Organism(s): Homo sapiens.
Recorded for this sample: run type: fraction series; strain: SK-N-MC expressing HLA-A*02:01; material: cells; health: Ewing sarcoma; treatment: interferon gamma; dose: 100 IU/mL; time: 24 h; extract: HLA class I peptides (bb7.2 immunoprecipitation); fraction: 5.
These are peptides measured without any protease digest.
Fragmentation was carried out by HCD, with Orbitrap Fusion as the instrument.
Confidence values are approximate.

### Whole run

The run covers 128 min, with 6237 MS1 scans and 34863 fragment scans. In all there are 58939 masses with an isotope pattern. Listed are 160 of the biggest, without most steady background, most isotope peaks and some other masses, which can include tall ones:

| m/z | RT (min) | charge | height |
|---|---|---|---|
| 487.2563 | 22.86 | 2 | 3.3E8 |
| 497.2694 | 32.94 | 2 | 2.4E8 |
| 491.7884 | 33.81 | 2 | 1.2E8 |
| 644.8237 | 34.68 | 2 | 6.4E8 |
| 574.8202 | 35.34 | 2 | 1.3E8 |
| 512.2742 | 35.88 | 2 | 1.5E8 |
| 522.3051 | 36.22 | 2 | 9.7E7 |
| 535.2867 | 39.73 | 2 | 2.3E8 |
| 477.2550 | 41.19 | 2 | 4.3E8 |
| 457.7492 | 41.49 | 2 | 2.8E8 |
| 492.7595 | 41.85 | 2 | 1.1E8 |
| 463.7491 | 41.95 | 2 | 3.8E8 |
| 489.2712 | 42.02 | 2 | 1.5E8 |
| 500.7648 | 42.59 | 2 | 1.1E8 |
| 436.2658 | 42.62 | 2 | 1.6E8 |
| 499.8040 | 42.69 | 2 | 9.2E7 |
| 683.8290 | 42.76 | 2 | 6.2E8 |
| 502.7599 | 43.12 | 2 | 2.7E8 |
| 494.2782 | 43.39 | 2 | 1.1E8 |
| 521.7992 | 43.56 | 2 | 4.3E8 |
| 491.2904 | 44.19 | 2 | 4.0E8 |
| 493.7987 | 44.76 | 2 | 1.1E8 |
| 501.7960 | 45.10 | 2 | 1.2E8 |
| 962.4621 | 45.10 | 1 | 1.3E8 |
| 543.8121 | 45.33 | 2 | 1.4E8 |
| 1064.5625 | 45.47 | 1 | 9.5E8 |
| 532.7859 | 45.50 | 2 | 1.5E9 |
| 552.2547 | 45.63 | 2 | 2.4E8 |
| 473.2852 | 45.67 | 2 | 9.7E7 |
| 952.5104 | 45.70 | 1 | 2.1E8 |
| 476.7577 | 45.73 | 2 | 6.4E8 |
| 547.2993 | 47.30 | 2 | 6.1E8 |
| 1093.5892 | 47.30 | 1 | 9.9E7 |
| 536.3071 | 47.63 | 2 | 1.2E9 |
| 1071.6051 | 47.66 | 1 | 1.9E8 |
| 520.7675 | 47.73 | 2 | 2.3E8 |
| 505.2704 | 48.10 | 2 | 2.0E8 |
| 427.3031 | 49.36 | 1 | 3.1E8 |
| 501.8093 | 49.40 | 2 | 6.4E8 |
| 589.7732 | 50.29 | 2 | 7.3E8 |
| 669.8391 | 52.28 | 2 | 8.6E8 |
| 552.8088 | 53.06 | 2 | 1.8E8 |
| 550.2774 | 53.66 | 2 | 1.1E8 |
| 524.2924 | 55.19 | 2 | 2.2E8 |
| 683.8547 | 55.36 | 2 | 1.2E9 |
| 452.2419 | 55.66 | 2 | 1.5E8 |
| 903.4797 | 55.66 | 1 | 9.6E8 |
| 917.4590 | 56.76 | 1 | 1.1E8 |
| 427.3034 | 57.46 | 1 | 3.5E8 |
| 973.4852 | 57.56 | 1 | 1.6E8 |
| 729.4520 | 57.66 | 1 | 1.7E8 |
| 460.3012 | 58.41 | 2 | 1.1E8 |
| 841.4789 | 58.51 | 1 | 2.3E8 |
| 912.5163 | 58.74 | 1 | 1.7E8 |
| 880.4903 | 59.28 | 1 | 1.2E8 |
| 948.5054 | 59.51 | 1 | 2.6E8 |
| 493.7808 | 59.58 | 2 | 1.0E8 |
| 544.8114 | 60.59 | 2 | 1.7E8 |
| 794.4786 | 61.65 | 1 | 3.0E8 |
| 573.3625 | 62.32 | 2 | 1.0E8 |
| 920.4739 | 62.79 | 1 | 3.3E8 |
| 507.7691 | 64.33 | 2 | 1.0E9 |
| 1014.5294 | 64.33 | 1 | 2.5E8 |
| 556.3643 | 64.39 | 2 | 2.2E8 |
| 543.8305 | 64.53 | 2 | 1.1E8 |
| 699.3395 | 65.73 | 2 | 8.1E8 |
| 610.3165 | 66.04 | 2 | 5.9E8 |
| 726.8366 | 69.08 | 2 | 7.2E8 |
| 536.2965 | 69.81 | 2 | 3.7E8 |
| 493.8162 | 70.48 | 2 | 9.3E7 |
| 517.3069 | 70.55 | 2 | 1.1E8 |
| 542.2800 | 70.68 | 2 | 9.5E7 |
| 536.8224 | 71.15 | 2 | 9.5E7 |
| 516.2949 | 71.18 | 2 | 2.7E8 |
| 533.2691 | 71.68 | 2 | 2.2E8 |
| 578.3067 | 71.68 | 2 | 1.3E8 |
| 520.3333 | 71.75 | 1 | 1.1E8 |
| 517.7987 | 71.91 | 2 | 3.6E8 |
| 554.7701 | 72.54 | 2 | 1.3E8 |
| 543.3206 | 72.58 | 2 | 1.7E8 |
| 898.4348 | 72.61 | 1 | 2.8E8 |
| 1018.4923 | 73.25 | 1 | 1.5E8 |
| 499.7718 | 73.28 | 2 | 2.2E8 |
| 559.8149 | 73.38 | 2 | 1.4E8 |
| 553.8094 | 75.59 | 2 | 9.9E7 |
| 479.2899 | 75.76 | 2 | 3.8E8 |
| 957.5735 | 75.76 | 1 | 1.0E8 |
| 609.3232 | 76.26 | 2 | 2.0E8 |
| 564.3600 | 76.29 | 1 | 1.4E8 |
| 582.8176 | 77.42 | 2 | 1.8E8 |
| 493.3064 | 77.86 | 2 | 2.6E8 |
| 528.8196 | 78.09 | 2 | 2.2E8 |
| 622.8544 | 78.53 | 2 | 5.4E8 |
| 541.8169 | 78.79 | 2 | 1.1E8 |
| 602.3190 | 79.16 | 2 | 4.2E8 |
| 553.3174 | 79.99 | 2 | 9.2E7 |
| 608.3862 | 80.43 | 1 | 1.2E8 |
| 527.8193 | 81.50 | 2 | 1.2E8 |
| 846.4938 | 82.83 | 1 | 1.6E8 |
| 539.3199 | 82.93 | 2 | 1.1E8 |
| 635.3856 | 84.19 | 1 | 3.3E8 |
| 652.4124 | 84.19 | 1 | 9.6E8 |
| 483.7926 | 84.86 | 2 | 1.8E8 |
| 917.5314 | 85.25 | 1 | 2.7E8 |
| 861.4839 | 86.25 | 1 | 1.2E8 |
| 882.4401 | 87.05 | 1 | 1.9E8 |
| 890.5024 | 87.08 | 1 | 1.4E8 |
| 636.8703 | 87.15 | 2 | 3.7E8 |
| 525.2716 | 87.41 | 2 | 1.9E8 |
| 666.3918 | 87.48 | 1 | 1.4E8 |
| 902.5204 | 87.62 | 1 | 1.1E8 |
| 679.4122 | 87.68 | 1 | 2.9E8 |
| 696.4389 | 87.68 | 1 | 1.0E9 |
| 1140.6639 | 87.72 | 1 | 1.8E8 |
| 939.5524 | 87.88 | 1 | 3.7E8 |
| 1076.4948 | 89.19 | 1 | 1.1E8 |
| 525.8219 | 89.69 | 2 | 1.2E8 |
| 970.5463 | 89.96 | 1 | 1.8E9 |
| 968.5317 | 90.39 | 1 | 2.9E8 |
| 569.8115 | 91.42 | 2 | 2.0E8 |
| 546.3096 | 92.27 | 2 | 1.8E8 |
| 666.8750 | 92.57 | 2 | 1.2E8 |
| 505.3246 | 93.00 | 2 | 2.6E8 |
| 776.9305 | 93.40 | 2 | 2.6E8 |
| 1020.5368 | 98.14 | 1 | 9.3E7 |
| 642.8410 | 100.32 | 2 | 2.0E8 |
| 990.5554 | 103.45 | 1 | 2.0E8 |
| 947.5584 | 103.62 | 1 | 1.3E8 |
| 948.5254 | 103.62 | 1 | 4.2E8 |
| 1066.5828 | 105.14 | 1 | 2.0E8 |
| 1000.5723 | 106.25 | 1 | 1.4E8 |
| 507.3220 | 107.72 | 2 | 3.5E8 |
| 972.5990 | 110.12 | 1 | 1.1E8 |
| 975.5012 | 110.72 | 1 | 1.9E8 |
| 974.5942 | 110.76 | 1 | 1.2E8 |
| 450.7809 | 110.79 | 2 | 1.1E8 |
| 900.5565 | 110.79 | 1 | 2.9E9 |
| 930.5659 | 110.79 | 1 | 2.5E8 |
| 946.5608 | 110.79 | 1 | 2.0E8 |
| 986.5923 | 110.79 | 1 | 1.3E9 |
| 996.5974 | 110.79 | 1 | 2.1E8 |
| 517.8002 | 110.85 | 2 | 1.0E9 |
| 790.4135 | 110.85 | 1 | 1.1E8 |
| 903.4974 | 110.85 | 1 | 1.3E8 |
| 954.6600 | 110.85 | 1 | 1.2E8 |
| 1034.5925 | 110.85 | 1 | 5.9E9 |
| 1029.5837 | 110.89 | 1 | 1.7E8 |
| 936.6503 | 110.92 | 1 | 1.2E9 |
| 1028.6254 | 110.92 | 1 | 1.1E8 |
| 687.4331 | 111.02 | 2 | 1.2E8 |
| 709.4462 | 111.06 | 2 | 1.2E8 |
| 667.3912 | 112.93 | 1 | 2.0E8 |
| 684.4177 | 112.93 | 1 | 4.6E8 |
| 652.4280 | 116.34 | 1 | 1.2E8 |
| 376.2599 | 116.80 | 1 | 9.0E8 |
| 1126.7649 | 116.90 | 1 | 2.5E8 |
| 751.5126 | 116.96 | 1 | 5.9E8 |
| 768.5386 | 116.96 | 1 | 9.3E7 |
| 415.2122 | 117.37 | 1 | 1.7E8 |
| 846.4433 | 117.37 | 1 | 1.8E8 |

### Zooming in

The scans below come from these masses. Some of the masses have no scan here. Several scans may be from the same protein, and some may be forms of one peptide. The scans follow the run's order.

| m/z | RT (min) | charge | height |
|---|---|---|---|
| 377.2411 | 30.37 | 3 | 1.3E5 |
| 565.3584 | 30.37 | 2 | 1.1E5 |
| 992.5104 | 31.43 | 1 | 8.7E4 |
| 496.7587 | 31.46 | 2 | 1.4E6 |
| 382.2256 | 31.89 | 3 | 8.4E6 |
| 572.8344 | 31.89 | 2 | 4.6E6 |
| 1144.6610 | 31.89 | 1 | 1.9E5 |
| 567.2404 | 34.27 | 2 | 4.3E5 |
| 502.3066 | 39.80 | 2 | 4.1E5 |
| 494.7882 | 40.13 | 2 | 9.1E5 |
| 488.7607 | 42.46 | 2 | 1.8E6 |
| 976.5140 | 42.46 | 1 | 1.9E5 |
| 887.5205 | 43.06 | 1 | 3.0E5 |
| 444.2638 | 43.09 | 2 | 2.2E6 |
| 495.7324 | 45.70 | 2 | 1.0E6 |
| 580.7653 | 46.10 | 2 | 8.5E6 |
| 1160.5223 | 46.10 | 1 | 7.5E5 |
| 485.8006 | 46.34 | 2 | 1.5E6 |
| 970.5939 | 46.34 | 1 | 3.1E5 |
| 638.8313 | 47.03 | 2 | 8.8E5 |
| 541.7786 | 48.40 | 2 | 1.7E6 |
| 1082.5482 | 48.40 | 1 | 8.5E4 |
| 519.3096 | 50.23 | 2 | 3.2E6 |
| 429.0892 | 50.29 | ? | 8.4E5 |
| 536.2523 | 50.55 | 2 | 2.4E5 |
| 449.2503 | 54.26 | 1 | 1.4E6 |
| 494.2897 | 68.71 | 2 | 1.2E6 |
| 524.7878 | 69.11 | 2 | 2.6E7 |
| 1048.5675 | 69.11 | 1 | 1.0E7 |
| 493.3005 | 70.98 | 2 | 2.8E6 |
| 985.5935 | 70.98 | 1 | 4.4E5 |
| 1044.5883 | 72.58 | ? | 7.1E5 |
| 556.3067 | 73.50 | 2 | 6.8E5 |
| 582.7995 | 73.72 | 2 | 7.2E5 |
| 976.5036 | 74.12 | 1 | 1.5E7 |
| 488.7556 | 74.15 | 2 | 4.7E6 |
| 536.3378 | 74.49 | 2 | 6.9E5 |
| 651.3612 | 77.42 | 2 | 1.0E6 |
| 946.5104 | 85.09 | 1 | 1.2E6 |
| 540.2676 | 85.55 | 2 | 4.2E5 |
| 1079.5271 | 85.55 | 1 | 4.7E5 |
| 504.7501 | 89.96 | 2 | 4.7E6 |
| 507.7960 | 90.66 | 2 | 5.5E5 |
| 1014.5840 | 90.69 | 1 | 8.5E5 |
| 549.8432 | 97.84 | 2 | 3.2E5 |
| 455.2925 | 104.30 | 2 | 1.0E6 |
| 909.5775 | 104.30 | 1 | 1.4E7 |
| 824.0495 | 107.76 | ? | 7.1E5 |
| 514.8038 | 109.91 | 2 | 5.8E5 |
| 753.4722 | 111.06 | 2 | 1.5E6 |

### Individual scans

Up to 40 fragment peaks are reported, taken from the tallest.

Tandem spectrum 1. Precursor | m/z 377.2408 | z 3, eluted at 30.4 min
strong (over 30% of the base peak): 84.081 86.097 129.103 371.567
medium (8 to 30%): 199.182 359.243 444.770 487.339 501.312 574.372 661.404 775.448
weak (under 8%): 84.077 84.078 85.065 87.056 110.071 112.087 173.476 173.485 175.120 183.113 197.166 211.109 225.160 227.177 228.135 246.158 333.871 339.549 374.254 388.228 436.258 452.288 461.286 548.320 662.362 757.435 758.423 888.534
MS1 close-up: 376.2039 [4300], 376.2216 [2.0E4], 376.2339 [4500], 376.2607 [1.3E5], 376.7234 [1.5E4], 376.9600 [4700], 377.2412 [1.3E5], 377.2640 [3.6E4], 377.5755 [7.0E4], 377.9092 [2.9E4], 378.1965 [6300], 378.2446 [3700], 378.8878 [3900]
Assignments: 84.081: imm(K-NH3), 86.097: imm(L/I), 87.056: imm(N), 112.087: imm(R-NH3), 199.182: int LL-CO, 225.160: b2-NH3, 227.177: int LL, 228.135: int LN, 359.243: y3, 371.567: prec-NH3(3+), 388.228: y7(2+), 436.258: y8-NH3(2+), 444.770: y8(2+), 452.288: b4-NH3, 487.339: y4, 501.312: y9(2+), 574.372: y5, 661.404: y6, 757.435: y7-H2O, 758.423: y7-NH3, 775.448: y7, 888.534: y8
Peptide: KLLNSSKARL
Reliability: 99%
Source protein: Plectin (PLEC, Q15149)

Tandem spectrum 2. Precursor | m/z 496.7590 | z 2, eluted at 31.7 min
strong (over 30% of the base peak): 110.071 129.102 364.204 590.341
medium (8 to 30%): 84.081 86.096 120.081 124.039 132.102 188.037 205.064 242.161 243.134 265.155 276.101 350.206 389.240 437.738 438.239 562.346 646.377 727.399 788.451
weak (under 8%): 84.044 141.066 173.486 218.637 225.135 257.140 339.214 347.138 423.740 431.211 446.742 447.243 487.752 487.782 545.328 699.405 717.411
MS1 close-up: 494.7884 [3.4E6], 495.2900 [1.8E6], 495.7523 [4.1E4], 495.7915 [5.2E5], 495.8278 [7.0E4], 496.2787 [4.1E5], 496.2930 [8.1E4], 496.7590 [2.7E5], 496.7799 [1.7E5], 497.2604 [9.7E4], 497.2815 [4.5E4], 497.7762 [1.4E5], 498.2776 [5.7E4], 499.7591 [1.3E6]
Assignments: 84.044: imm(E-H2O), 84.081: imm(K-NH3), 86.096: imm(L/I), 132.102: y1, 141.066: b2-CH4SO, 205.064: b2, 243.134: y2-H2O, 276.101: b3, 347.138: b4, 350.206: y7-H2O(2+), 389.240: y3, 431.211: b9(2+), 487.752: prec-H2O(2+), 545.328: y5, 646.377: y6, 699.405: y7-H2O, 717.411: y7, 788.451: y8
Peptide: GM[Oxidation]AATGVKEL
Reliability: 99%
Source protein: Intermembrane lipid transfer protein VPS13A (VPS13A, Q96RL7)

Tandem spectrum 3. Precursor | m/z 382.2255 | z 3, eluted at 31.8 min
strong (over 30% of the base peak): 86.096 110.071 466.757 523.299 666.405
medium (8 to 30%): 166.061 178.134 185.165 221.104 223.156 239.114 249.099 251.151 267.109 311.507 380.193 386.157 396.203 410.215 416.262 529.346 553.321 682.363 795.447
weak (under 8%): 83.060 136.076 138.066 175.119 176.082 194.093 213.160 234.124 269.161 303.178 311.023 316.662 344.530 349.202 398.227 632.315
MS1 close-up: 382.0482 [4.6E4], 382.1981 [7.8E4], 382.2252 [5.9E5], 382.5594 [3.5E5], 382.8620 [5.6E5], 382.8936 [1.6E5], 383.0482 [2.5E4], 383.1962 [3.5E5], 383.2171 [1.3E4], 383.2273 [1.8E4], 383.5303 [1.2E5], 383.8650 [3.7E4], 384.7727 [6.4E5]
Assignments: 86.096: imm(L/I), 110.071: imm(H), 185.165: a2, 213.160: b2, 223.156: int LH-CO, 239.114: int HE-CO, 249.099: int HE-H2O, 251.151: int LH, 267.109: int HE, 311.507: y7(3+), 349.202: y8(3+), 380.193: int LHE, 398.227: y6(2+), 416.262: y3, 466.757: y7(2+), 523.299: y8(2+), 529.346: y4, 666.405: y5, 795.447: y6
Peptide: VLHEHIQRL
Reliability: 99%
Source protein: GTPase-activating protein and VPS9 domain-containing protein 1 (GAPVD1, Q14C86)

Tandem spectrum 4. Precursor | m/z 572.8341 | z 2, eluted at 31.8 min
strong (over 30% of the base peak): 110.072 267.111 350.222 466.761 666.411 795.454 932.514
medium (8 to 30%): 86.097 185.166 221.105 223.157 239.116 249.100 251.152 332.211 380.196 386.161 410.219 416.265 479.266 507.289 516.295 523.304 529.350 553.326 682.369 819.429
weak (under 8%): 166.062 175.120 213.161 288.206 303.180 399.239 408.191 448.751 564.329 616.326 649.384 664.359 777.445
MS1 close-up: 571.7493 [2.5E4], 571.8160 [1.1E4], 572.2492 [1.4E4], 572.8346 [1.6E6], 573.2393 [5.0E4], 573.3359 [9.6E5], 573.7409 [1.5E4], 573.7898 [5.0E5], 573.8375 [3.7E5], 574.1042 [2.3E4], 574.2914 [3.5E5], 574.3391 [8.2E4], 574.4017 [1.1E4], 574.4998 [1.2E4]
Same neutral mass as scan 3, at another charge and at about the same time. Shared peaks include scan 3's b2, y3, y4, y5, y6, y7(2+) and y8(2+).
Assignments: 86.097: imm(L/I), 110.072: imm(H), 185.166: a2, 213.161: b2, 223.157: int LH-CO, 239.116: int HE-CO, 249.100: int HE-H2O, 251.152: int LH, 267.111: int HE, 288.206: y2, 332.211: b3-H2O, 350.222: b3, 380.196: int LHE, 399.239: y3-NH3, 416.265: y3, 466.761: y7(2+), 479.266: b4, 507.289: b8(2+), 523.304: y8(2+), 529.350: y4, 564.329: prec-NH3(2+), 616.326: b5, 649.384: y5-NH3, 666.411: y5, 777.445: y6-H2O, 795.454: y6, 932.514: y7
Peptide: VLHEHIQRL
Reliability: 99%
Source protein: GTPase-activating protein and VPS9 domain-containing protein 1 (GAPVD1, Q14C86)

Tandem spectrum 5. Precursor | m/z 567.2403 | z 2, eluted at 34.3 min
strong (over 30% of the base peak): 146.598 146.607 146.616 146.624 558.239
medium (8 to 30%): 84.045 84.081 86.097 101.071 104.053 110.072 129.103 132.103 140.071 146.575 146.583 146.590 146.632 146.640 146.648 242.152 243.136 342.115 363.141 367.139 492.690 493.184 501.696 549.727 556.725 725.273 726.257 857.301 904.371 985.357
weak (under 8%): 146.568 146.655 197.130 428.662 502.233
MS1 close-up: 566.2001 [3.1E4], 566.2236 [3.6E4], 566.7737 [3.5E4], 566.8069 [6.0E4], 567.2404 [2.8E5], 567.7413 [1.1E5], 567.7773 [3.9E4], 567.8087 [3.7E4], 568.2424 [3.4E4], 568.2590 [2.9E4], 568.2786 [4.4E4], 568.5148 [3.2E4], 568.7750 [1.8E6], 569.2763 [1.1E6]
Assignments: 84.045: imm(Q-NH3), 86.097: imm(L/I), 101.071: a1, 104.053: imm(M), 110.072: imm(H), 132.103: y1, 242.152: y2-H2O, 243.136: y2-NH3, 363.141: b6-H2O(2+), 428.662: b7-H2O(2+), 492.690: b8-H2O(2+), 493.184: b8-NH3(2+), 501.696: b8(2+), 558.239: prec-H2O(2+), 725.273: b6-H2O, 726.257: b6-NH3, 857.301: b7-NH3, 904.371: y7, 985.357: b8-NH3
Peptide: QTM[Oxidation]DNHMQL
Reliability: 90%
Source protein: Glutathione S-transferase Mu 1 (GSTM1, P09488)

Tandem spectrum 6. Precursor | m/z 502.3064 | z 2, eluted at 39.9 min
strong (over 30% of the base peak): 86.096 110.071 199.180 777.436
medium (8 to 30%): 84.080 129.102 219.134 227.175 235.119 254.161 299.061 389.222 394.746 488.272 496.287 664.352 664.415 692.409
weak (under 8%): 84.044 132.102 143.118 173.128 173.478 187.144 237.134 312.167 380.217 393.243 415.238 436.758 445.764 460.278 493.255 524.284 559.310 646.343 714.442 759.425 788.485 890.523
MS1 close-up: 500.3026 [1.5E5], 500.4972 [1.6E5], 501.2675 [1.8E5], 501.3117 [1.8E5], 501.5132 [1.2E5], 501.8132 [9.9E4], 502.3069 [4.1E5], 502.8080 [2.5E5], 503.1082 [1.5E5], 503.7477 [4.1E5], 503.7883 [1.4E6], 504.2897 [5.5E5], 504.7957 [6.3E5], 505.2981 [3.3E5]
Assignments: 86.096: imm(L/I), 110.071: imm(H), 132.102: y1, 199.180: a2, 219.134: y2, 227.175: b2, 235.119: int PH, 254.161: int PR, 380.217: y7-H2O(2+), 389.222: y7(2+), 393.243: b7(2+), 436.758: b8(2+), 445.764: y8(2+), 488.272: int PRPH, 524.284: y5, 559.310: int PRPHA, 646.343: int PRPHAS, 714.442: b6, 759.425: y7-H2O, 777.436: y7, 890.523: y8
Peptide: ILPRPHASI
Reliability: 99%
Source protein: ATP-dependent RNA helicase A (DHX9, Q08211)

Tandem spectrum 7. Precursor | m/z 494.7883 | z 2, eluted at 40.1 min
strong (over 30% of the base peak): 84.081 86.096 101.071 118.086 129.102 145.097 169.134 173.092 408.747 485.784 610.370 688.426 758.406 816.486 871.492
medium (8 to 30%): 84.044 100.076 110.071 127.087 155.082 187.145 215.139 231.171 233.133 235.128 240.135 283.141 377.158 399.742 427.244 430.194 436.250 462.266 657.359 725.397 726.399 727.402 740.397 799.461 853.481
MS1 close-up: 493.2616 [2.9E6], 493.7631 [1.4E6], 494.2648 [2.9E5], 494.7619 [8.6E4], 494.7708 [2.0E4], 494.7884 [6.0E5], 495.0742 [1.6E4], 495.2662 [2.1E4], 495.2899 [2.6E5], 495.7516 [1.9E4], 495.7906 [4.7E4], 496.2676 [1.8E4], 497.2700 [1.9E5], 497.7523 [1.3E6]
Assignments: 84.044: imm(E-H2O), 84.081: imm(K-NH3), 86.096: imm(L/I), 100.076: y1-H2O, 101.071: imm(Q), 118.086: y1, 145.097: a2, 155.082: b2-H2O, 173.092: b2, 187.145: int TL-CO, 215.139: int TL, 231.171: y2, 283.141: b3-H2O, 399.742: y7-H2O(2+), 408.747: y7(2+), 427.244: b8-H2O(2+), 430.194: b4, 436.250: b8(2+), 485.784: prec-H2O(2+), 657.359: b6, 688.426: y6, 740.397: b7-H2O, 758.406: b7, 799.461: y7-NH3, 816.486: y7, 853.481: b8-H2O, 871.492: b8
Peptide: ATQEKVTLV
Reliability: 99%
Source protein: Plectin (PLEC, Q15149)

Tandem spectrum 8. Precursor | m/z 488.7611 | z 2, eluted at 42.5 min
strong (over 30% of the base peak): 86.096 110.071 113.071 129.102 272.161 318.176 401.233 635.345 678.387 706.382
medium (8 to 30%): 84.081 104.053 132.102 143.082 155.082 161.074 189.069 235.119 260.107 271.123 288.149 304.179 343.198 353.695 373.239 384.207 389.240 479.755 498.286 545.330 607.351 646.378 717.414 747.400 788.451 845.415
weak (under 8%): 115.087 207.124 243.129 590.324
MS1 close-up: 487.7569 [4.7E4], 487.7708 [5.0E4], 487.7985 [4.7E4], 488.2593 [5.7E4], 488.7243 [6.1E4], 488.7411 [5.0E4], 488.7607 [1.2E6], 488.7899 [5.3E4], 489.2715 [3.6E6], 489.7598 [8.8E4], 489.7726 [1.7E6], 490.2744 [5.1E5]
Compared with scan 2, the neutral mass is about 16.00 Da lighter. Recurring here: that scan's y1, y3, y5, y6, y7 and y8. Moved by the same mass: scan 2's b2 to 189.069, b3 to 260.107.
Assignments: 84.081: imm(K-NH3), 86.096: imm(L/I), 104.053: imm(M), 132.102: y1, 161.074: a2, 189.069: b2, 260.107: b3, 389.240: y3, 479.755: prec-H2O(2+), 545.330: y5, 646.378: y6, 717.414: y7, 788.451: y8, 845.415: b9
Peptide: GMAATGVKEL
Reliability: 99%
Source protein: Intermembrane lipid transfer protein VPS13A (VPS13A, Q96RL7)
Probably co-isolated: RMLPHAPGV (2+, m/z 489.27): 272.161: y3, 288.149: b2, 343.198: y4, 401.233: b3, 498.286: b4, 635.345: b5, 706.382: b6

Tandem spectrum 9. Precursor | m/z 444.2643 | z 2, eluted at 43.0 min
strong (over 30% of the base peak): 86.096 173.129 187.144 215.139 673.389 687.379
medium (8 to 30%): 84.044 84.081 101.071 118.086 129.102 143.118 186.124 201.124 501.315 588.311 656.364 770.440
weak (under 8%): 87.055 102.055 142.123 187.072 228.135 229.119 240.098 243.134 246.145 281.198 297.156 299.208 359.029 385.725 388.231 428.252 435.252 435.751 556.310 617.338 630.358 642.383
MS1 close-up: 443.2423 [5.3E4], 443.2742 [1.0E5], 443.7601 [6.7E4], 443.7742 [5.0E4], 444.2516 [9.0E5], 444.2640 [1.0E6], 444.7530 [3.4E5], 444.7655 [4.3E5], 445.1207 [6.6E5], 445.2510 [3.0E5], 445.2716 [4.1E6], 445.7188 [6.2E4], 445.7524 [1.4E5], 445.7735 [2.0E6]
Assignments: 84.044: imm(E-H2O), 84.081: imm(K-NH3), 86.096: imm(L/I), 101.071: imm(Q), 102.055: imm(E), 118.086: y1, 186.124: int GK, 187.144: a2, 215.139: b2, 228.135: y2-H2O, 229.119: y2-NH3, 243.134: int LE, 246.145: y2, 299.208: int LGK, 385.725: b7(2+), 428.252: int GKLE, 435.751: prec-NH3(2+), 642.383: b6, 656.364: y6-NH3, 673.389: y6, 770.440: b7
Peptide: TLGKLEQV
Reliability: 90%
Source protein: Plectin (PLEC, Q15149)

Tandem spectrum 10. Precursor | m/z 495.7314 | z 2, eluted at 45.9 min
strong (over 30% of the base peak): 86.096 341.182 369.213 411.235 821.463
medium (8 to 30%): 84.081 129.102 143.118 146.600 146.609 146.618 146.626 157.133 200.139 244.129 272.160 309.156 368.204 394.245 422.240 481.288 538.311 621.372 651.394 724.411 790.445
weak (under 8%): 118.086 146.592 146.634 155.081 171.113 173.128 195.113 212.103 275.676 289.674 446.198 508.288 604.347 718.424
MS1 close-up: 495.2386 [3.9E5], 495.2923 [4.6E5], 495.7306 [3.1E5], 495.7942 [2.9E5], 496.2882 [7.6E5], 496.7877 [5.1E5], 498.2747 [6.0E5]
Assignments: none
Peptide: no peptide assigned

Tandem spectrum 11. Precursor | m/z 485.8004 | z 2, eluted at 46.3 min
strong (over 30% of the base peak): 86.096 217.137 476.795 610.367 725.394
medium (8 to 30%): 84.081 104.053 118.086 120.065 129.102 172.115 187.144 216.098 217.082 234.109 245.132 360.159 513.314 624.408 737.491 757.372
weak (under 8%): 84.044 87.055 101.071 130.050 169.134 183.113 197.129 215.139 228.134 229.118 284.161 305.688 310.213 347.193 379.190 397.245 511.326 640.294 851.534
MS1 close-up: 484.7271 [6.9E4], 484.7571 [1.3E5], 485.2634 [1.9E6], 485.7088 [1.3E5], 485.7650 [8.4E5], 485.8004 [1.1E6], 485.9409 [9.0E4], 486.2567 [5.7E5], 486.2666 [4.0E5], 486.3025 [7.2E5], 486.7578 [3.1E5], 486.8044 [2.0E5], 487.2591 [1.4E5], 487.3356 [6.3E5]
Assignments: 84.081: imm(K-NH3), 86.096: imm(L/I), 87.055: imm(N), 120.065: y1, 216.098: y2-H2O, 217.082: y2-NH3, 234.109: y2, 284.161: int VSP, 310.213: int PVI, 347.193: y3, 397.245: int SPVI, 476.795: prec-H2O(2+), 511.326: b5, 624.408: b6, 737.491: b7, 851.534: b8
Peptide: KVSPVIINT
Reliability: 98%
Source protein: Intermembrane lipid transfer protein VPS13A (VPS13A, Q96RL7)
Probably co-isolated: MIDPPRAAV (2+, m/z 485.26): 118.086: y1, 245.132: b2, 360.159: b3, 513.314: y5, 610.367: y6, 725.394: y7

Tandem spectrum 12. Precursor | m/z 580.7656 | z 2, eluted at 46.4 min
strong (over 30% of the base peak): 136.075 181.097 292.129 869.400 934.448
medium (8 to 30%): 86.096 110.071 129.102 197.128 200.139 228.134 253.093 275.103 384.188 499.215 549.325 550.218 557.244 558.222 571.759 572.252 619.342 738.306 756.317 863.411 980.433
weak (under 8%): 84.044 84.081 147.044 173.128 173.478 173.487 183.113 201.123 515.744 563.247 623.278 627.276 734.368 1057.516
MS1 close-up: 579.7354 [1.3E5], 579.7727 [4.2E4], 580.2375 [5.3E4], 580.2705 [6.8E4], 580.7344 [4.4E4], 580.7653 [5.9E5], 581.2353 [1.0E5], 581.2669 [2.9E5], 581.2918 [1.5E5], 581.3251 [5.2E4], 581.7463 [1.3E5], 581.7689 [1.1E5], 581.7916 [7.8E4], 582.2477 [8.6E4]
Assignments: 84.044: imm(E-H2O), 86.096: imm(L/I), 110.071: imm(H), 136.075: imm(Y), 253.093: int DH, 275.103: b2-NH3, 292.129: b2, 384.188: y3, 499.215: y4, 571.759: prec-H2O(2+), 572.252: prec-NH3(2+), 627.276: y5, 738.306: y6-H2O, 756.317: y6, 869.400: y7, 980.433: y8-NH3
Peptide: YQLEQDHDL
Reliability: 99%
Source protein: ATP-dependent RNA helicase A (DHX9, Q08211)
Probably co-isolated: NLAEDTRTEL (2+, m/z 581.29): 228.134: b2, 619.342: y5, 734.368: y6, 863.411: y7, 934.448: y8

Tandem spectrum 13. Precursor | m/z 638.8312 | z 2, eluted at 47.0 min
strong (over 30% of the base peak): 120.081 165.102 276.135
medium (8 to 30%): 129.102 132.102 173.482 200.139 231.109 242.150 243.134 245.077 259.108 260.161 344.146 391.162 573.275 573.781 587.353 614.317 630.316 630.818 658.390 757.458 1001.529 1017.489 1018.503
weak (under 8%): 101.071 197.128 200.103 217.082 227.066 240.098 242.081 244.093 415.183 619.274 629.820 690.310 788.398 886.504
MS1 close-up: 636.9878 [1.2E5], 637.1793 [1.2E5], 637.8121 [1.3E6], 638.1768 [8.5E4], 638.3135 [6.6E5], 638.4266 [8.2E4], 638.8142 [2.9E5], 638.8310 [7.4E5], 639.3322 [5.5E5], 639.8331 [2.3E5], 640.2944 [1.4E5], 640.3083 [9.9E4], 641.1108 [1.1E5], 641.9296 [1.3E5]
Assignments: 101.071: imm(Q), 120.081: imm(F), 132.102: y1, 200.103: int AQ, 200.139: int AK, 217.082: int DE-CO, 227.066: int DE-H2O, 242.150: y2-H2O, 243.134: y2-NH3, 244.093: int QD, 245.077: int DE, 259.108: b2-NH3, 260.161: y2, 276.135: b2, 344.146: int DEV, 391.162: b3, 415.183: int DEVA, 587.353: y5, 619.274: b5, 629.820: prec-H2O(2+), 630.316: prec-NH3(2+), 630.818: prec-NH3(2+)+i, 658.390: y6, 690.310: b6, 757.458: y7, 886.504: y8, 1001.529: y9
Peptide: FQDEVAKAQQL
Reliability: 99%
Source protein: Plectin (PLEC, Q15149)

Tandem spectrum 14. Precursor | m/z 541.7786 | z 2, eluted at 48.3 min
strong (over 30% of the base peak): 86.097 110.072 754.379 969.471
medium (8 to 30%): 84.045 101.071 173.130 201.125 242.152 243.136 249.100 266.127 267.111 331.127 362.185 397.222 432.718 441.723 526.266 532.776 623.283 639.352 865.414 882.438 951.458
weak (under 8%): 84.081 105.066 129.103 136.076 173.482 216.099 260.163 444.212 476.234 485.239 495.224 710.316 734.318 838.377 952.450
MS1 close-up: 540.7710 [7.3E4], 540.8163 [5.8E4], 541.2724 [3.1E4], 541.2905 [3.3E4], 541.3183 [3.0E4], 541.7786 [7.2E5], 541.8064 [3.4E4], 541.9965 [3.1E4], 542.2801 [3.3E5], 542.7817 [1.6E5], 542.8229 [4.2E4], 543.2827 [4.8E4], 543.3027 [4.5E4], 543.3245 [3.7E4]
Assignments: 84.045: imm(E-H2O), 86.097: imm(L/I), 101.071: imm(Q), 110.072: imm(H), 173.130: a2, 201.125: b2, 216.099: int SQ, 242.152: y2-H2O, 243.136: y2-NH3, 249.100: int EH-H2O, 260.163: y2, 266.127: int HQ, 267.111: int EH, 331.127: int SQD, 397.222: y3, 432.718: y7-H2O(2+), 441.723: y7(2+), 444.212: b4, 476.234: b8(2+), 485.239: y8(2+), 495.224: int DLEH, 526.266: y4, 532.776: prec-H2O(2+), 639.352: y5, 754.379: y6, 865.414: y7-NH3, 882.438: y7, 951.458: b8, 952.450: y8-NH3, 969.471: y8
Peptide: LSQDLEHQL
Reliability: 99%
Source protein: ATP-dependent RNA helicase A (DHX9, Q08211)

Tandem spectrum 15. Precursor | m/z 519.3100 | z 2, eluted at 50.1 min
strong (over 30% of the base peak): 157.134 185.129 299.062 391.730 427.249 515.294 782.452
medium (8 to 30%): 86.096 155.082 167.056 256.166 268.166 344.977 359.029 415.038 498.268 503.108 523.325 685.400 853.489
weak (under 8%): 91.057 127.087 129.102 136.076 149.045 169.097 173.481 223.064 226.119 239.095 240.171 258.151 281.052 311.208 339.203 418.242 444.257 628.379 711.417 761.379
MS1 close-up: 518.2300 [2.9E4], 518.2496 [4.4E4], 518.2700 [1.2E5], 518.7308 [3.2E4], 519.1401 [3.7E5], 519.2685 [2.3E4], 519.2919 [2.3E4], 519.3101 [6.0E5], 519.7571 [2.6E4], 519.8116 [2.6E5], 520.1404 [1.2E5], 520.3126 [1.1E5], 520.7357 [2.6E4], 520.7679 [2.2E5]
Assignments: 86.096: imm(L/I), 127.087: int PG-CO, 155.082: int PG, 157.134: a2, 169.097: int AP, 185.129: b2, 226.119: int APG, 256.166: b3, 258.151: y5(2+), 268.166: int PGL, 339.203: int LAPG, 391.730: y8(2+), 418.242: y4, 427.249: y9(2+), 498.268: y5-NH3, 515.294: y5, 523.325: b6, 628.379: y6, 685.400: y7, 782.452: y8, 853.489: y9
Peptide: ALAPGLPTARA
Reliability: 99%
Source protein: Neudesin (NENF, Q9UMX5)

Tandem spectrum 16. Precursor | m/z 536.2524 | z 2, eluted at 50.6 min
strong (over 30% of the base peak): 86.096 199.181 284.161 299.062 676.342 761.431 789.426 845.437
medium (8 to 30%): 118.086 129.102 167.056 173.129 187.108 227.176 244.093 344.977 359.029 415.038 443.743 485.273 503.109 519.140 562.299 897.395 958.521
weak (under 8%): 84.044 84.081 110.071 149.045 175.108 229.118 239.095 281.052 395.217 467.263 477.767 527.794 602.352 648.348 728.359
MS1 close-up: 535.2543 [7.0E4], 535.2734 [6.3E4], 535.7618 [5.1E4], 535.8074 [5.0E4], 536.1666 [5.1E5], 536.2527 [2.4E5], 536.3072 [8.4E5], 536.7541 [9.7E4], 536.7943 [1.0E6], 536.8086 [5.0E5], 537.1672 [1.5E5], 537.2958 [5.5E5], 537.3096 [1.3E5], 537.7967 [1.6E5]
Assignments: 84.044: imm(E-H2O), 86.096: imm(L/I), 110.071: imm(H), 118.086: y1, 173.129: a2, 175.108: y2, 897.395: b8
Peptide: SLDSHDLEGV
Reliability: 45%
Source protein: Transcriptional activator GLI3 (GLI3, P10071), if the peptide is right

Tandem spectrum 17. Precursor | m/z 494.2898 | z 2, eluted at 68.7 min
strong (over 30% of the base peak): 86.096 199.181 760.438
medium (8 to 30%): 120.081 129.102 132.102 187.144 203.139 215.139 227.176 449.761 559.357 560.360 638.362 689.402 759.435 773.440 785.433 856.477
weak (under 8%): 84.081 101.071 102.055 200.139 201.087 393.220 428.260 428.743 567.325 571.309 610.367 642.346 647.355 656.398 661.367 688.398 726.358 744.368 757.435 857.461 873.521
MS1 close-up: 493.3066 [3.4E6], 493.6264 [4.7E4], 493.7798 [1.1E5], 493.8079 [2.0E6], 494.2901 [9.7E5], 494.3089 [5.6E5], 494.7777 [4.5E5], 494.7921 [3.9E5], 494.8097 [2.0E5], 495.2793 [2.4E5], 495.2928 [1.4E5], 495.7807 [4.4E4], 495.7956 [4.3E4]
Assignments: 84.081: imm(K-NH3), 86.096: imm(L/I), 102.055: imm(E), 132.102: y1, 187.144: a2, 200.139: int AK, 201.087: int EA, 203.139: y2, 215.139: b2, 393.220: b7(2+), 428.743: b8(2+), 656.398: b6, 773.440: y7, 785.433: b7, 856.477: b8, 857.461: y8-NH3
Peptide: LTAKELEAL
Reliability: 95%
Source protein: Neudesin (NENF, Q9UMX5)

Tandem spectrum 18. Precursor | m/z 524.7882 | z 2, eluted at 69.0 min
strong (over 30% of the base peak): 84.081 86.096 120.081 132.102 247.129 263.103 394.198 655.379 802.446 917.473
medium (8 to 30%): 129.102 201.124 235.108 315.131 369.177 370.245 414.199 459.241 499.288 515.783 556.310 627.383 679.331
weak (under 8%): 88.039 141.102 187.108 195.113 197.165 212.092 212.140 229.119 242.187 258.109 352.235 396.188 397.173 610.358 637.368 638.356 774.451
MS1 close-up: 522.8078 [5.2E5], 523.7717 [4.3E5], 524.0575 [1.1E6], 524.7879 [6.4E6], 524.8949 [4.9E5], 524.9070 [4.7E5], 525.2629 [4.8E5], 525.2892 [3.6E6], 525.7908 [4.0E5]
Assignments: 84.081: imm(K-NH3), 86.096: imm(L/I), 88.039: imm(D), 120.081: imm(F), 132.102: y1, 229.119: y2-H2O, 235.108: int FD-CO, 242.187: b2, 247.129: y2, 258.109: int QE, 263.103: int FD, 315.131: int QEG, 352.235: b3-H2O, 370.245: b3, 394.198: y3, 414.199: int QEGV, 459.241: b8(2+), 499.288: b4, 515.783: prec-H2O(2+), 556.310: b5, 627.383: a6, 637.368: b6-H2O, 638.356: b6-NH3, 655.379: b6, 679.331: y6, 774.451: a7, 802.446: b7, 917.473: b8
Peptide: KIQEGVFDI
Reliability: 99%
Source protein: Ras-related protein Rab-2A (RAB2A, P61019)

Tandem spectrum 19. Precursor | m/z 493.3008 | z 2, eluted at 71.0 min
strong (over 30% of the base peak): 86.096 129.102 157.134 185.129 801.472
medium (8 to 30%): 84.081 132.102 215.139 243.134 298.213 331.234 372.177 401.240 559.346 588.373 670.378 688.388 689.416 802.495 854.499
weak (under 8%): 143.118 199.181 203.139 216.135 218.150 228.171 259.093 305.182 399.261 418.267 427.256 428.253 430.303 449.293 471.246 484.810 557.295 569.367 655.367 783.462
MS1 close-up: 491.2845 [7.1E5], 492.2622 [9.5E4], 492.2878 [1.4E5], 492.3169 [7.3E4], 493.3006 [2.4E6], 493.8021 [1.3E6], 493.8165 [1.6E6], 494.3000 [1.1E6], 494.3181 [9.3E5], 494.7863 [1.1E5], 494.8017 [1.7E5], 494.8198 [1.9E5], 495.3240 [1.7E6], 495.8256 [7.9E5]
Assignments: 84.081: imm(K-NH3), 86.096: imm(L/I), 132.102: y1, 157.134: a2, 185.129: b2, 203.139: y2, 215.139: int LE-CO, 228.171: int VK, 243.134: int LE, 259.093: int EE, 298.213: b3, 331.234: y3, 372.177: int LEE, 401.240: y7(2+), 427.256: b4, 428.253: int EVKA, 430.303: y4, 471.246: int LEEV, 559.346: y5, 655.367: b6, 670.378: y6-H2O, 688.388: y6, 783.462: b7, 801.472: y7, 854.499: b8
Peptide: ALLEEVKAL
Reliability: 99%
Source protein: KIF-binding protein (KIFBP, Q96EK5)
Probably co-isolated: ALLTGIISKA (2+, m/z 493.82): 218.150: y2, 305.182: y3, 399.261: b4, 418.267: y4, 569.367: b6, 588.373: y6, 689.416: y7

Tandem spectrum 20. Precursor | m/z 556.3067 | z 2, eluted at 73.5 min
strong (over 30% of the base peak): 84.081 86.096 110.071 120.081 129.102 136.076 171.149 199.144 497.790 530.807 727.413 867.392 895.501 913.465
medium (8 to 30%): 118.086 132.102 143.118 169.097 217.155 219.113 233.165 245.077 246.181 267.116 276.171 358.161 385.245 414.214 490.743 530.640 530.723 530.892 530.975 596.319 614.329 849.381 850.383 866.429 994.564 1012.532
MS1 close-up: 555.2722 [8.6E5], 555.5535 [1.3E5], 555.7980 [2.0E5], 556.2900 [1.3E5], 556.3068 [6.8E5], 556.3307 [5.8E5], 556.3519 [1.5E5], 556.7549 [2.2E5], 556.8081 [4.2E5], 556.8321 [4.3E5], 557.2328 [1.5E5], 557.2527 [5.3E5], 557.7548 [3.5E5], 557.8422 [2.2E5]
Assignments: 84.081: imm(K-NH3), 86.096: imm(L/I), 118.086: y1, 120.081: imm(F), 136.076: imm(Y), 171.149: a2, 199.144: b2, 246.181: y2, 358.161: int DEI, 866.429: b7, 913.465: y7, 1012.532: y8
Peptide: VVDEIYFKV
Reliability: 98%
Source protein: Pre-mRNA-splicing factor 38B (PRPF38B, Q5VTL8)

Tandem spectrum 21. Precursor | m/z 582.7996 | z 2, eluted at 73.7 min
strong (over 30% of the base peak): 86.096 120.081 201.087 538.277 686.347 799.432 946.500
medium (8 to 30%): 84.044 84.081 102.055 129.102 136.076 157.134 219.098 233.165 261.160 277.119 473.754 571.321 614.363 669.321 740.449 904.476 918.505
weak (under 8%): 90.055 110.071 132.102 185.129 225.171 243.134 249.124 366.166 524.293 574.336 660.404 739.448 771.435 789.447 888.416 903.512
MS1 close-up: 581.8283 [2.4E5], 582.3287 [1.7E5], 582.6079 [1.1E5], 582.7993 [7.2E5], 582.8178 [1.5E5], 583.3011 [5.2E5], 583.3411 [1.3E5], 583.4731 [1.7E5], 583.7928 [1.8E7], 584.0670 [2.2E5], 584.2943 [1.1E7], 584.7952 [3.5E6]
Assignments: 84.044: imm(E-H2O), 86.096: imm(L/I), 90.055: y1, 102.055: imm(E), 120.081: imm(F), 201.087: y2-H2O, 219.098: y2, 233.165: int LF-CO, 249.124: int FE-CO, 261.160: int LF, 277.119: int FE, 366.166: y3, 473.754: b8(2+), 538.277: b9(2+), 571.321: b5, 669.321: b6-NH3, 686.347: b6, 771.435: a7, 799.432: b7, 918.505: a8, 946.500: b8
Peptide: RLTAEDLFEA
Reliability: 99%
Source protein: Plectin (PLEC, Q15149)

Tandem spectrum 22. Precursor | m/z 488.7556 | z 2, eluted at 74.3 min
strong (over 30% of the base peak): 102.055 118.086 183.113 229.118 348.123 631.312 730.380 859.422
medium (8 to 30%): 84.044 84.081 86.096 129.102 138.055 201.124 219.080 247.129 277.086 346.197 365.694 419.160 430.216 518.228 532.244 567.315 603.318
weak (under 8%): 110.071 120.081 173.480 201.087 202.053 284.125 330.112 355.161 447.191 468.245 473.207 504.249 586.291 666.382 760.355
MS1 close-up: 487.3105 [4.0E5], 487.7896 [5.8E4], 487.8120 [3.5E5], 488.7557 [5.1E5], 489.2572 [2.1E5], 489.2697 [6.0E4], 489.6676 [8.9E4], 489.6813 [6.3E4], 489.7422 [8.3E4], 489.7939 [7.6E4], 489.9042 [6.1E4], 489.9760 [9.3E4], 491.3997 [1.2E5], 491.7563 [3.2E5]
Assignments: 84.044: imm(E-H2O), 86.096: imm(L/I), 102.055: imm(E), 118.086: y1, 201.087: int EA, 219.080: b2, 229.118: y2-H2O, 247.129: y2, 277.086: int M[Oxidation]E, 284.125: b3-CH4SO, 330.112: b3-H2O, 346.197: y3, 348.123: b3, 355.161: b4-CH4SO, 419.160: b4, 468.245: b5-CH4SO, 504.249: a5, 532.244: b5, 567.315: b6-CH4SO, 603.318: a6, 631.312: b6, 666.382: b7-CH4SO, 730.380: b7, 859.422: b8
Peptide: AM[Oxidation]EALVVEV
Reliability: 99%
Source protein: ATP-dependent RNA helicase A (DHX9, Q08211)

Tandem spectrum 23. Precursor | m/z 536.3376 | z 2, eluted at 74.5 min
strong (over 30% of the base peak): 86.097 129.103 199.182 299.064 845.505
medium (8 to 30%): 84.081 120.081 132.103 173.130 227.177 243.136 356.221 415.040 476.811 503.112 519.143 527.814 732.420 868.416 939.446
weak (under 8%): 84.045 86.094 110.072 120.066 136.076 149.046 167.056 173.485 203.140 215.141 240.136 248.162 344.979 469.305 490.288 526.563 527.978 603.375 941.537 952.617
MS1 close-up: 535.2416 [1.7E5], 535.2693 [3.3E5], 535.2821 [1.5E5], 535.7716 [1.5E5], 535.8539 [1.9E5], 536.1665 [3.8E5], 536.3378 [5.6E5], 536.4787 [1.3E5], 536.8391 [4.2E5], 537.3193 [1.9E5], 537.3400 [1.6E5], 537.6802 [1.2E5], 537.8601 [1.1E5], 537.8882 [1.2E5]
Assignments: 84.045: imm(E-H2O), 84.081: imm(K-NH3), 86.097: imm(L/I), 120.066: y1, 199.182: a2, 215.141: int IE-CO, 227.177: b2, 243.136: int IE, 248.162: y2, 356.221: int IIE, 469.305: b4, 476.811: b8(2+), 490.288: y4, 603.375: y5, 732.420: y6, 845.505: y7, 952.617: b8
Peptide: IIIEIIEKT
Reliability: 99%
Source protein: Plectin (PLEC, Q15149)

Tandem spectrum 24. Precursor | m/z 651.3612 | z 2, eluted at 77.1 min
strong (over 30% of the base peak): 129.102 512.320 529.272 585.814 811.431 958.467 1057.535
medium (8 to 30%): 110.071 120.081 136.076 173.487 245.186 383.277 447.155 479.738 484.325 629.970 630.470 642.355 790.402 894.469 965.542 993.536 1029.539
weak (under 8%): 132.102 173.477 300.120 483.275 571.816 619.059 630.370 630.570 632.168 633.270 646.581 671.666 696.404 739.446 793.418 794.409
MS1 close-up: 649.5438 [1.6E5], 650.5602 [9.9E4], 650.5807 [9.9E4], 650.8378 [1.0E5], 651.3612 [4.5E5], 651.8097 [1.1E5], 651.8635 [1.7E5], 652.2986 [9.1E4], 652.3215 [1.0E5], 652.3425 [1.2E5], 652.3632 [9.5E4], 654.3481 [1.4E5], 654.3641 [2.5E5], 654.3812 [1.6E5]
Assignments: 132.102: y1, 245.186: y2, 300.120: int PSD, 383.277: b3, 447.155: int PSDM[Oxidation], 479.738: b8(2+), 484.325: a4, 512.320: b4, 529.272: b9(2+), 585.814: b10(2+), 642.355: prec-H2O(2+), 696.404: b6, 790.402: y7, 793.418: b7-H2O, 794.409: b7-NH3, 811.431: b7, 894.469: b8-CH4SO, 958.467: b8, 993.536: b9-CH4SO, 1029.539: a9, 1057.535: b9
Peptide: RLLEPSDM[Oxidation]VLL
Reliability: 99%
Source protein: EH domain-binding protein 1 (EHBP1, Q8NDI1)

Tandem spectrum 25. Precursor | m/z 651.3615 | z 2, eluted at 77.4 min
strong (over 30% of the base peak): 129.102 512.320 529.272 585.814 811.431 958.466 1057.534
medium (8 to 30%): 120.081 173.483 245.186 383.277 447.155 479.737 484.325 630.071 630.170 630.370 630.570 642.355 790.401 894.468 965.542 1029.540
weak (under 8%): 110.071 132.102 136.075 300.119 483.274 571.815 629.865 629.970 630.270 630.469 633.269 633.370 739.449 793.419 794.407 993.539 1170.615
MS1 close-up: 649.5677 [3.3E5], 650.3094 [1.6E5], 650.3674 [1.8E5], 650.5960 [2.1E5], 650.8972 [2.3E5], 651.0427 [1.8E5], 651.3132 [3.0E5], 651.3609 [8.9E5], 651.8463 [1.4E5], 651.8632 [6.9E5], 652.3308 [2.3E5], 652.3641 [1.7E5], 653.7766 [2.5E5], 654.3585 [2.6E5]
The same precursor as scan 24 and at about the same time. Recurring here: that scan's b8, b8(2+), b9, b9(2+), b10(2+), y1, y2 and y7.
Assignments: 132.102: y1, 245.186: y2, 300.119: int PSD, 383.277: b3, 447.155: int PSDM[Oxidation], 479.737: b8(2+), 484.325: a4, 512.320: b4, 529.272: b9(2+), 585.814: b10(2+), 642.355: prec-H2O(2+), 790.401: y7, 793.419: b7-H2O, 794.407: b7-NH3, 811.431: b7, 894.468: b8-CH4SO, 958.466: b8, 993.539: b9-CH4SO, 1029.540: a9, 1057.534: b9, 1170.615: b10
Peptide: RLLEPSDM[Oxidation]VLL
Reliability: 99%
Source protein: EH domain-binding protein 1 (EHBP1, Q8NDI1)

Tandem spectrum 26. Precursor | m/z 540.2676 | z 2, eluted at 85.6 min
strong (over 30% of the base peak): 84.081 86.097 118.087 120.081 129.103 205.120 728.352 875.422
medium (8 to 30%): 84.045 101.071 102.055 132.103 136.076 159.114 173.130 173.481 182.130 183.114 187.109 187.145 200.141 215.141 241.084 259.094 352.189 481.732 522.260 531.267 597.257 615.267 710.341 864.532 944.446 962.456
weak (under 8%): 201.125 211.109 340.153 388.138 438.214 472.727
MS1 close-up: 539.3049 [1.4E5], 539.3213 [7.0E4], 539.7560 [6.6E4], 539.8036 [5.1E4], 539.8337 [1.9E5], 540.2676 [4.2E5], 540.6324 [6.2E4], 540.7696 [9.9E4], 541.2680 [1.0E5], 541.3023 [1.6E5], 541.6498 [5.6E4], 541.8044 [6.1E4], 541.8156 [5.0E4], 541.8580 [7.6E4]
Assignments: 84.045: imm(E-H2O), 86.097: imm(L/I), 101.071: a1, 102.055: imm(E), 118.087: y1, 120.081: imm(F), 187.109: y2-H2O, 200.141: a2, 205.120: y2, 211.109: b2-NH3, 241.084: int EE-H2O, 259.094: int EE, 340.153: b3-NH3, 352.189: y3, 388.138: int EEE, 531.267: prec-H2O(2+), 597.257: b5-H2O, 615.267: b5, 710.341: b6-H2O, 728.352: b6, 875.422: b7, 944.446: b8-H2O, 962.456: b8
Peptide: QVEEELFSV
Reliability: 98%
Source protein: Plectin (PLEC, Q15149)

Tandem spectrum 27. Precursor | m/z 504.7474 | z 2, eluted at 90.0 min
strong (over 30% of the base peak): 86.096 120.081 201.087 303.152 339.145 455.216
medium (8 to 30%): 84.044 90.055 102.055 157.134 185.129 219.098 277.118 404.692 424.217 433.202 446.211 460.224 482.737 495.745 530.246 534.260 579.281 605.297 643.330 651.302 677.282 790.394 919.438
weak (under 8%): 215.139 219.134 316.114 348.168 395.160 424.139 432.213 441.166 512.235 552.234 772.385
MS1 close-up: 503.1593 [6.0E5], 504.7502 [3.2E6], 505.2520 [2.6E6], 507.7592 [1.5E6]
Against scan 21, this peptide measures about 156.10 Da lighter. Recurring here: that scan's y1 and y2. Moved by the same mass: scan 21's b6 to 530.246 (b5 here), b7 to 643.330 (b6 here), b8 to 790.394 (b7 here).
Assignments: 84.044: imm(E-H2O), 86.096: imm(L/I), 90.055: y1, 102.055: imm(E), 120.081: imm(F), 201.087: y2-H2O, 215.139: b2, 219.098: y2, 316.114: int AED, 495.745: prec-H2O(2+), 512.235: b5-H2O, 530.246: b5, 643.330: b6, 772.385: b7-H2O, 790.394: b7, 919.438: b8
Peptide: LTAEDLFEA
Reliability: 90%
Source protein: Plectin (PLEC, Q15149)

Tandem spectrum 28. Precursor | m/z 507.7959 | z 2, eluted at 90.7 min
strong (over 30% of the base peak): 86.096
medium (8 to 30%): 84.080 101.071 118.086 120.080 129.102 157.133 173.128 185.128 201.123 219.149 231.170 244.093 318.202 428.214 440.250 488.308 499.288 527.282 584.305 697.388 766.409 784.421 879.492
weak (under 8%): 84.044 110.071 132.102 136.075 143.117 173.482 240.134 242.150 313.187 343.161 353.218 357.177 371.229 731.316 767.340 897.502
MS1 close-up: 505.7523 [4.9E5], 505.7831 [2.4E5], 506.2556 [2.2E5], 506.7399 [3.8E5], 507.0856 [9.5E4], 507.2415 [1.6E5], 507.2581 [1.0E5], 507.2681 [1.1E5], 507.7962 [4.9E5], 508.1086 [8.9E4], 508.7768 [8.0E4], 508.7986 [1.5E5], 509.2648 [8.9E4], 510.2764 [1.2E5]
Assignments: 84.044: imm(Q-NH3), 86.096: imm(L/I), 101.071: imm(Q), 118.086: y1, 157.133: a2, 173.128: int IS-CO, 185.128: b2, 201.123: int IS, 231.170: y2, 242.150: int LQ, 244.093: int QD, 313.187: b3, 318.202: y3, 343.161: int QDV, 357.177: int LQD, 371.229: int GISL, 428.214: b4, 488.308: y5, 499.288: a5, 527.282: b5, 584.305: b6, 697.388: b7, 766.409: b8-H2O, 784.421: b8, 879.492: b9-H2O, 897.502: b9
Peptide: ALQDVGISLV
Reliability: 99%
Source protein: Intermembrane lipid transfer protein VPS13A (VPS13A, Q96RL7)

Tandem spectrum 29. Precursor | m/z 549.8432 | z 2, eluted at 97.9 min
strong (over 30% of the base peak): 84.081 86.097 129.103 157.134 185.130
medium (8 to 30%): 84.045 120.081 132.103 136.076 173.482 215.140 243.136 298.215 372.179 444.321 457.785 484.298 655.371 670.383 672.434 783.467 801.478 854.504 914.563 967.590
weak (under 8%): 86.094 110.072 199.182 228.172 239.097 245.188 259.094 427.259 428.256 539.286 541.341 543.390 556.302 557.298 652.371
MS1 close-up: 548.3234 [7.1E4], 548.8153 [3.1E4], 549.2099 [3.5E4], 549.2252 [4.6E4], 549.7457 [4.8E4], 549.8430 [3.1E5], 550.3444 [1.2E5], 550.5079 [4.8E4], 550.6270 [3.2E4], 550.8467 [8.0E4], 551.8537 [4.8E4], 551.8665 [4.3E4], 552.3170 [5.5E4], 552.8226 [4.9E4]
Relative to scan 19, this peptide measures about 113.08 Da heavier. Shared peaks include that scan's b2, b3, b4, b6, b7, b8 and y1. Shifted by that mass: scan 19's y3 to 444.321 (y4 here), y4 to 543.390 (y5 here), y5 to 672.434 (y6 here), y6 to 801.478 (y7 here), y7 to 914.563 (y8 here).
Assignments: 84.045: imm(E-H2O), 84.081: imm(K-NH3), 86.097: imm(L/I), 132.103: y1, 157.134: a2, 185.130: b2, 215.140: int LE-CO, 228.172: int VK, 243.136: int LE, 245.188: y2, 259.094: int EE, 298.215: b3, 372.179: int LEE, 427.259: b4, 428.256: int EVKA, 444.321: y4, 457.785: y8(2+), 484.298: b9(2+), 543.390: y5, 556.302: b5, 655.371: b6, 672.434: y6, 783.467: b7, 801.478: y7, 854.504: b8, 914.563: y8, 967.590: b9
Peptide: ALLEEVKALL
Reliability: 99%
Source protein: KIF-binding protein (KIFBP, Q96EK5)

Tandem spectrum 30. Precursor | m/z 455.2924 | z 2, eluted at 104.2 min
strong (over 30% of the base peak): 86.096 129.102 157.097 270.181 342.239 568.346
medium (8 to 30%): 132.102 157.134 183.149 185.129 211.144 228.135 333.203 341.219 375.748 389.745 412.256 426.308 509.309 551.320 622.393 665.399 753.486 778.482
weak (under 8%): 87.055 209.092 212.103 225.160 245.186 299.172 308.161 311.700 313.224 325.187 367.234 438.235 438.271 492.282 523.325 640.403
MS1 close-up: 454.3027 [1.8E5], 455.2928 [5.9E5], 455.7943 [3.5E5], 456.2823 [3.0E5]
Assignments: 86.096: imm(L/I), 87.055: imm(N), 129.102: a2, 132.102: y1, 157.097: b2, 157.134: int LA-CO, 183.149: int PL-CO, 185.129: int LA, 211.144: int PL, 212.103: int NP, 228.135: int LN, 245.186: y2, 270.181: b3, 299.172: int ALN, 313.224: a4, 325.187: int LNP, 341.219: b4, 342.239: y3, 412.256: int LALN, 438.271: y4-H2O, 551.320: b6-NH3, 568.346: b6, 640.403: y6, 665.399: b7, 753.486: y7, 778.482: b8
Peptide: GVLALNPLL
Reliability: 98%
Source protein: Fucose mutarotase (FUOM, A2VDF0)

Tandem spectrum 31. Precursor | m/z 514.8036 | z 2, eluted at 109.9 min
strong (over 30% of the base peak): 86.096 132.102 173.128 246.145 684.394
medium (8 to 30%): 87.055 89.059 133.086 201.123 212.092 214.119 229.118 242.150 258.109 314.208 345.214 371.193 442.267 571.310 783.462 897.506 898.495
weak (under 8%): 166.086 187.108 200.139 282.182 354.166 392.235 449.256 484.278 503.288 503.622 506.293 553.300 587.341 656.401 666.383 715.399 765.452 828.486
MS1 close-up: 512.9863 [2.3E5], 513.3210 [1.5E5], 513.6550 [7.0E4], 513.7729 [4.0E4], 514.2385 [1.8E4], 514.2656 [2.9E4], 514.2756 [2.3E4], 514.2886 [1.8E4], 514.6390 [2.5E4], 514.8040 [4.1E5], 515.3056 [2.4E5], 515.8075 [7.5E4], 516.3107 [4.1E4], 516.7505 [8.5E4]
Assignments: 86.096: imm(L/I), 87.055: imm(N), 132.102: y1, 214.119: int VN, 229.118: y2-NH3, 246.145: y2, 258.109: b2, 345.214: y3, 354.166: b3-NH3, 371.193: b3, 484.278: b4, 506.293: prec-NH3(2+), 553.300: b5-H2O, 571.310: b5, 656.401: a6, 666.383: b6-H2O, 684.394: b6, 765.452: b7-H2O, 783.462: b7, 897.506: b8
Peptide: QELLSLVNL
Reliability: 90%
Probably co-isolated: TVIQELNVI (2+, m/z 514.80): 201.123: b2, 314.208: b3, 442.267: b4, 587.341: y5, 715.399: y6, 828.486: y7

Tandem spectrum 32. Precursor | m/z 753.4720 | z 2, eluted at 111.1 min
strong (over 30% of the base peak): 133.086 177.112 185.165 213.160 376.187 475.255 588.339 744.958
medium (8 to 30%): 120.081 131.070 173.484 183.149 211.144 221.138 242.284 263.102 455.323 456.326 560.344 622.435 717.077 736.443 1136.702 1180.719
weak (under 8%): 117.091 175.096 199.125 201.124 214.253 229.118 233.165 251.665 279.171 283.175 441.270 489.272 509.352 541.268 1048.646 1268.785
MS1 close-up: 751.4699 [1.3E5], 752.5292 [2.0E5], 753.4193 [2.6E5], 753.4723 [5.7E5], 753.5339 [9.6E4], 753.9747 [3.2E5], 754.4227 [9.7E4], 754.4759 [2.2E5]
Assignments: none
Peptide: unknown

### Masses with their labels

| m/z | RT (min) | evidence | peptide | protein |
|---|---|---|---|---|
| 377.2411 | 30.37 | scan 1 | KLLNSSKARL | PLEC |
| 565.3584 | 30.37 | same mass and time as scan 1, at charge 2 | KLLNSSKARL | PLEC |
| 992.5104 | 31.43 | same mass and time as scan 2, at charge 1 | GM[Oxidation]AATGVKEL | VPS13A |
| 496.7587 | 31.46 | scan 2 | GM[Oxidation]AATGVKEL | VPS13A |
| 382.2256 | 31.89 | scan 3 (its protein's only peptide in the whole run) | VLHEHIQRL | GAPVD1 (rests on one peptide) |
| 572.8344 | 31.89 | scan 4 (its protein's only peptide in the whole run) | VLHEHIQRL | GAPVD1 (rests on one peptide) |
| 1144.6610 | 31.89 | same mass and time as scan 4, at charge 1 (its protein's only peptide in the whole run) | VLHEHIQRL | GAPVD1 (rests on one peptide) |
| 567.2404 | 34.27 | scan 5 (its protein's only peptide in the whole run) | QTM[Oxidation]DNHMQL | GSTM1 (rests on one peptide) |
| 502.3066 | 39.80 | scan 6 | ILPRPHASI | DHX9 |
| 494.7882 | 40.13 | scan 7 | ATQEKVTLV | PLEC |
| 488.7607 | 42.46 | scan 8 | GMAATGVKEL | VPS13A |
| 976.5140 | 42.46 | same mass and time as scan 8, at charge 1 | GMAATGVKEL | VPS13A |
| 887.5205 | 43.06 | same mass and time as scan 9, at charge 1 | TLGKLEQV | PLEC |
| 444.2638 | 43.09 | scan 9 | TLGKLEQV | PLEC |
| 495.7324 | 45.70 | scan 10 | not assigned | - |
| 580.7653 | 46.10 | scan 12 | YQLEQDHDL | DHX9 |
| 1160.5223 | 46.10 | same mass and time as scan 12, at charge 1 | YQLEQDHDL | DHX9 |
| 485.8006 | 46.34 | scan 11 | KVSPVIINT | VPS13A |
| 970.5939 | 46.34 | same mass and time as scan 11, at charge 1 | KVSPVIINT | VPS13A |
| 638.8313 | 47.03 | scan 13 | FQDEVAKAQQL | PLEC |
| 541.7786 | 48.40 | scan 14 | LSQDLEHQL | DHX9 |
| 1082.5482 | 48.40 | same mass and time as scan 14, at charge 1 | LSQDLEHQL | DHX9 |
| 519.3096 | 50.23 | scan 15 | ALAPGLPTARA | NENF |
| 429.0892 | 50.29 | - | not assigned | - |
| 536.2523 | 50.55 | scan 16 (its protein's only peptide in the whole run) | SLDSHDLEGV (only a guess) | GLI3, if the peptide is right (rests on one peptide) |
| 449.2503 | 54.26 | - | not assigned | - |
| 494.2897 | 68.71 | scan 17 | LTAKELEAL | NENF |
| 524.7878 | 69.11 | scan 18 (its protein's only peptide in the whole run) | KIQEGVFDI | RAB2A (rests on one peptide) |
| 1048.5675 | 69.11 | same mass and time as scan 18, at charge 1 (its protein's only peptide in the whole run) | KIQEGVFDI | RAB2A (rests on one peptide) |
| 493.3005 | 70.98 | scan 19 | ALLEEVKAL | KIFBP |
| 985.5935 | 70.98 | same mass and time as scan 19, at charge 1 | ALLEEVKAL | KIFBP |
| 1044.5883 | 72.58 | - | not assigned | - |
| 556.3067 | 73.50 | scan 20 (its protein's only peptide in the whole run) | VVDEIYFKV | PRPF38B (rests on one peptide) |
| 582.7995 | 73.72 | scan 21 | RLTAEDLFEA | PLEC |
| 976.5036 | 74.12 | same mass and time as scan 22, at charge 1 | AM[Oxidation]EALVVEV | DHX9 |
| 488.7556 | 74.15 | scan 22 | AM[Oxidation]EALVVEV | DHX9 |
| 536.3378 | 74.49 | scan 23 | IIIEIIEKT | PLEC |
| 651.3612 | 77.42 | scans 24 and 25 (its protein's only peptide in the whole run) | RLLEPSDM[Oxidation]VLL | EHBP1 (rests on one peptide) |
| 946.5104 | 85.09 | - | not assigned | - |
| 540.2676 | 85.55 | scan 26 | QVEEELFSV | PLEC |
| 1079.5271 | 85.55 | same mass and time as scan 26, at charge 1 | QVEEELFSV | PLEC |
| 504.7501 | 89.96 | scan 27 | LTAEDLFEA | PLEC |
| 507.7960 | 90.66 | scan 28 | ALQDVGISLV | VPS13A |
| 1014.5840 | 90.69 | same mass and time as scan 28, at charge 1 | ALQDVGISLV | VPS13A |
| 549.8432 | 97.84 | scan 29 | ALLEEVKALL | KIFBP |
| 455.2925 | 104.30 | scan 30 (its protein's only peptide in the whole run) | GVLALNPLL | FUOM (rests on one peptide) |
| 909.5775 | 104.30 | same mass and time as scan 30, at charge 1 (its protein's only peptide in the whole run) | GVLALNPLL | FUOM (rests on one peptide) |
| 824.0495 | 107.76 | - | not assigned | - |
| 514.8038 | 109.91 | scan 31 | QELLSLVNL | - |
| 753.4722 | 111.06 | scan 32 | not assigned | - |

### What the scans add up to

- Scans 1, 7, 9, 13, 21, 23, 26 and 27: 8 peptides of Plectin (PLEC, Q15149). These scans cover residues 740-749, 1207-1214, 2362-2370, 2560-2568, 2657-2667, 3758-3766 and 3783-3792 of its 4684 residues.
- Scans 2, 8, 11 and 28: 3 peptides of Intermembrane lipid transfer protein VPS13A (VPS13A, Q96RL7). These scans cover residues 1191-1200, 1652-1660 and 2527-2536 of its 3174 residues.
- Scans 6, 12, 14 and 22: 4 peptides of ATP-dependent RNA helicase A (DHX9, Q08211). These scans cover residues 278-286, 370-378, 478-486 and 1106-1114 of its 1270 residues.
- Scans 15 and 17: 2 peptides of Neudesin (NENF, Q9UMX5). These scans cover residues 21-31 and 117-125 of its 172 residues.
- Scans 19 and 29: 2 peptides of KIF-binding protein (KIFBP, Q96EK5). These scans cover residues 41-50 of its 621 residues.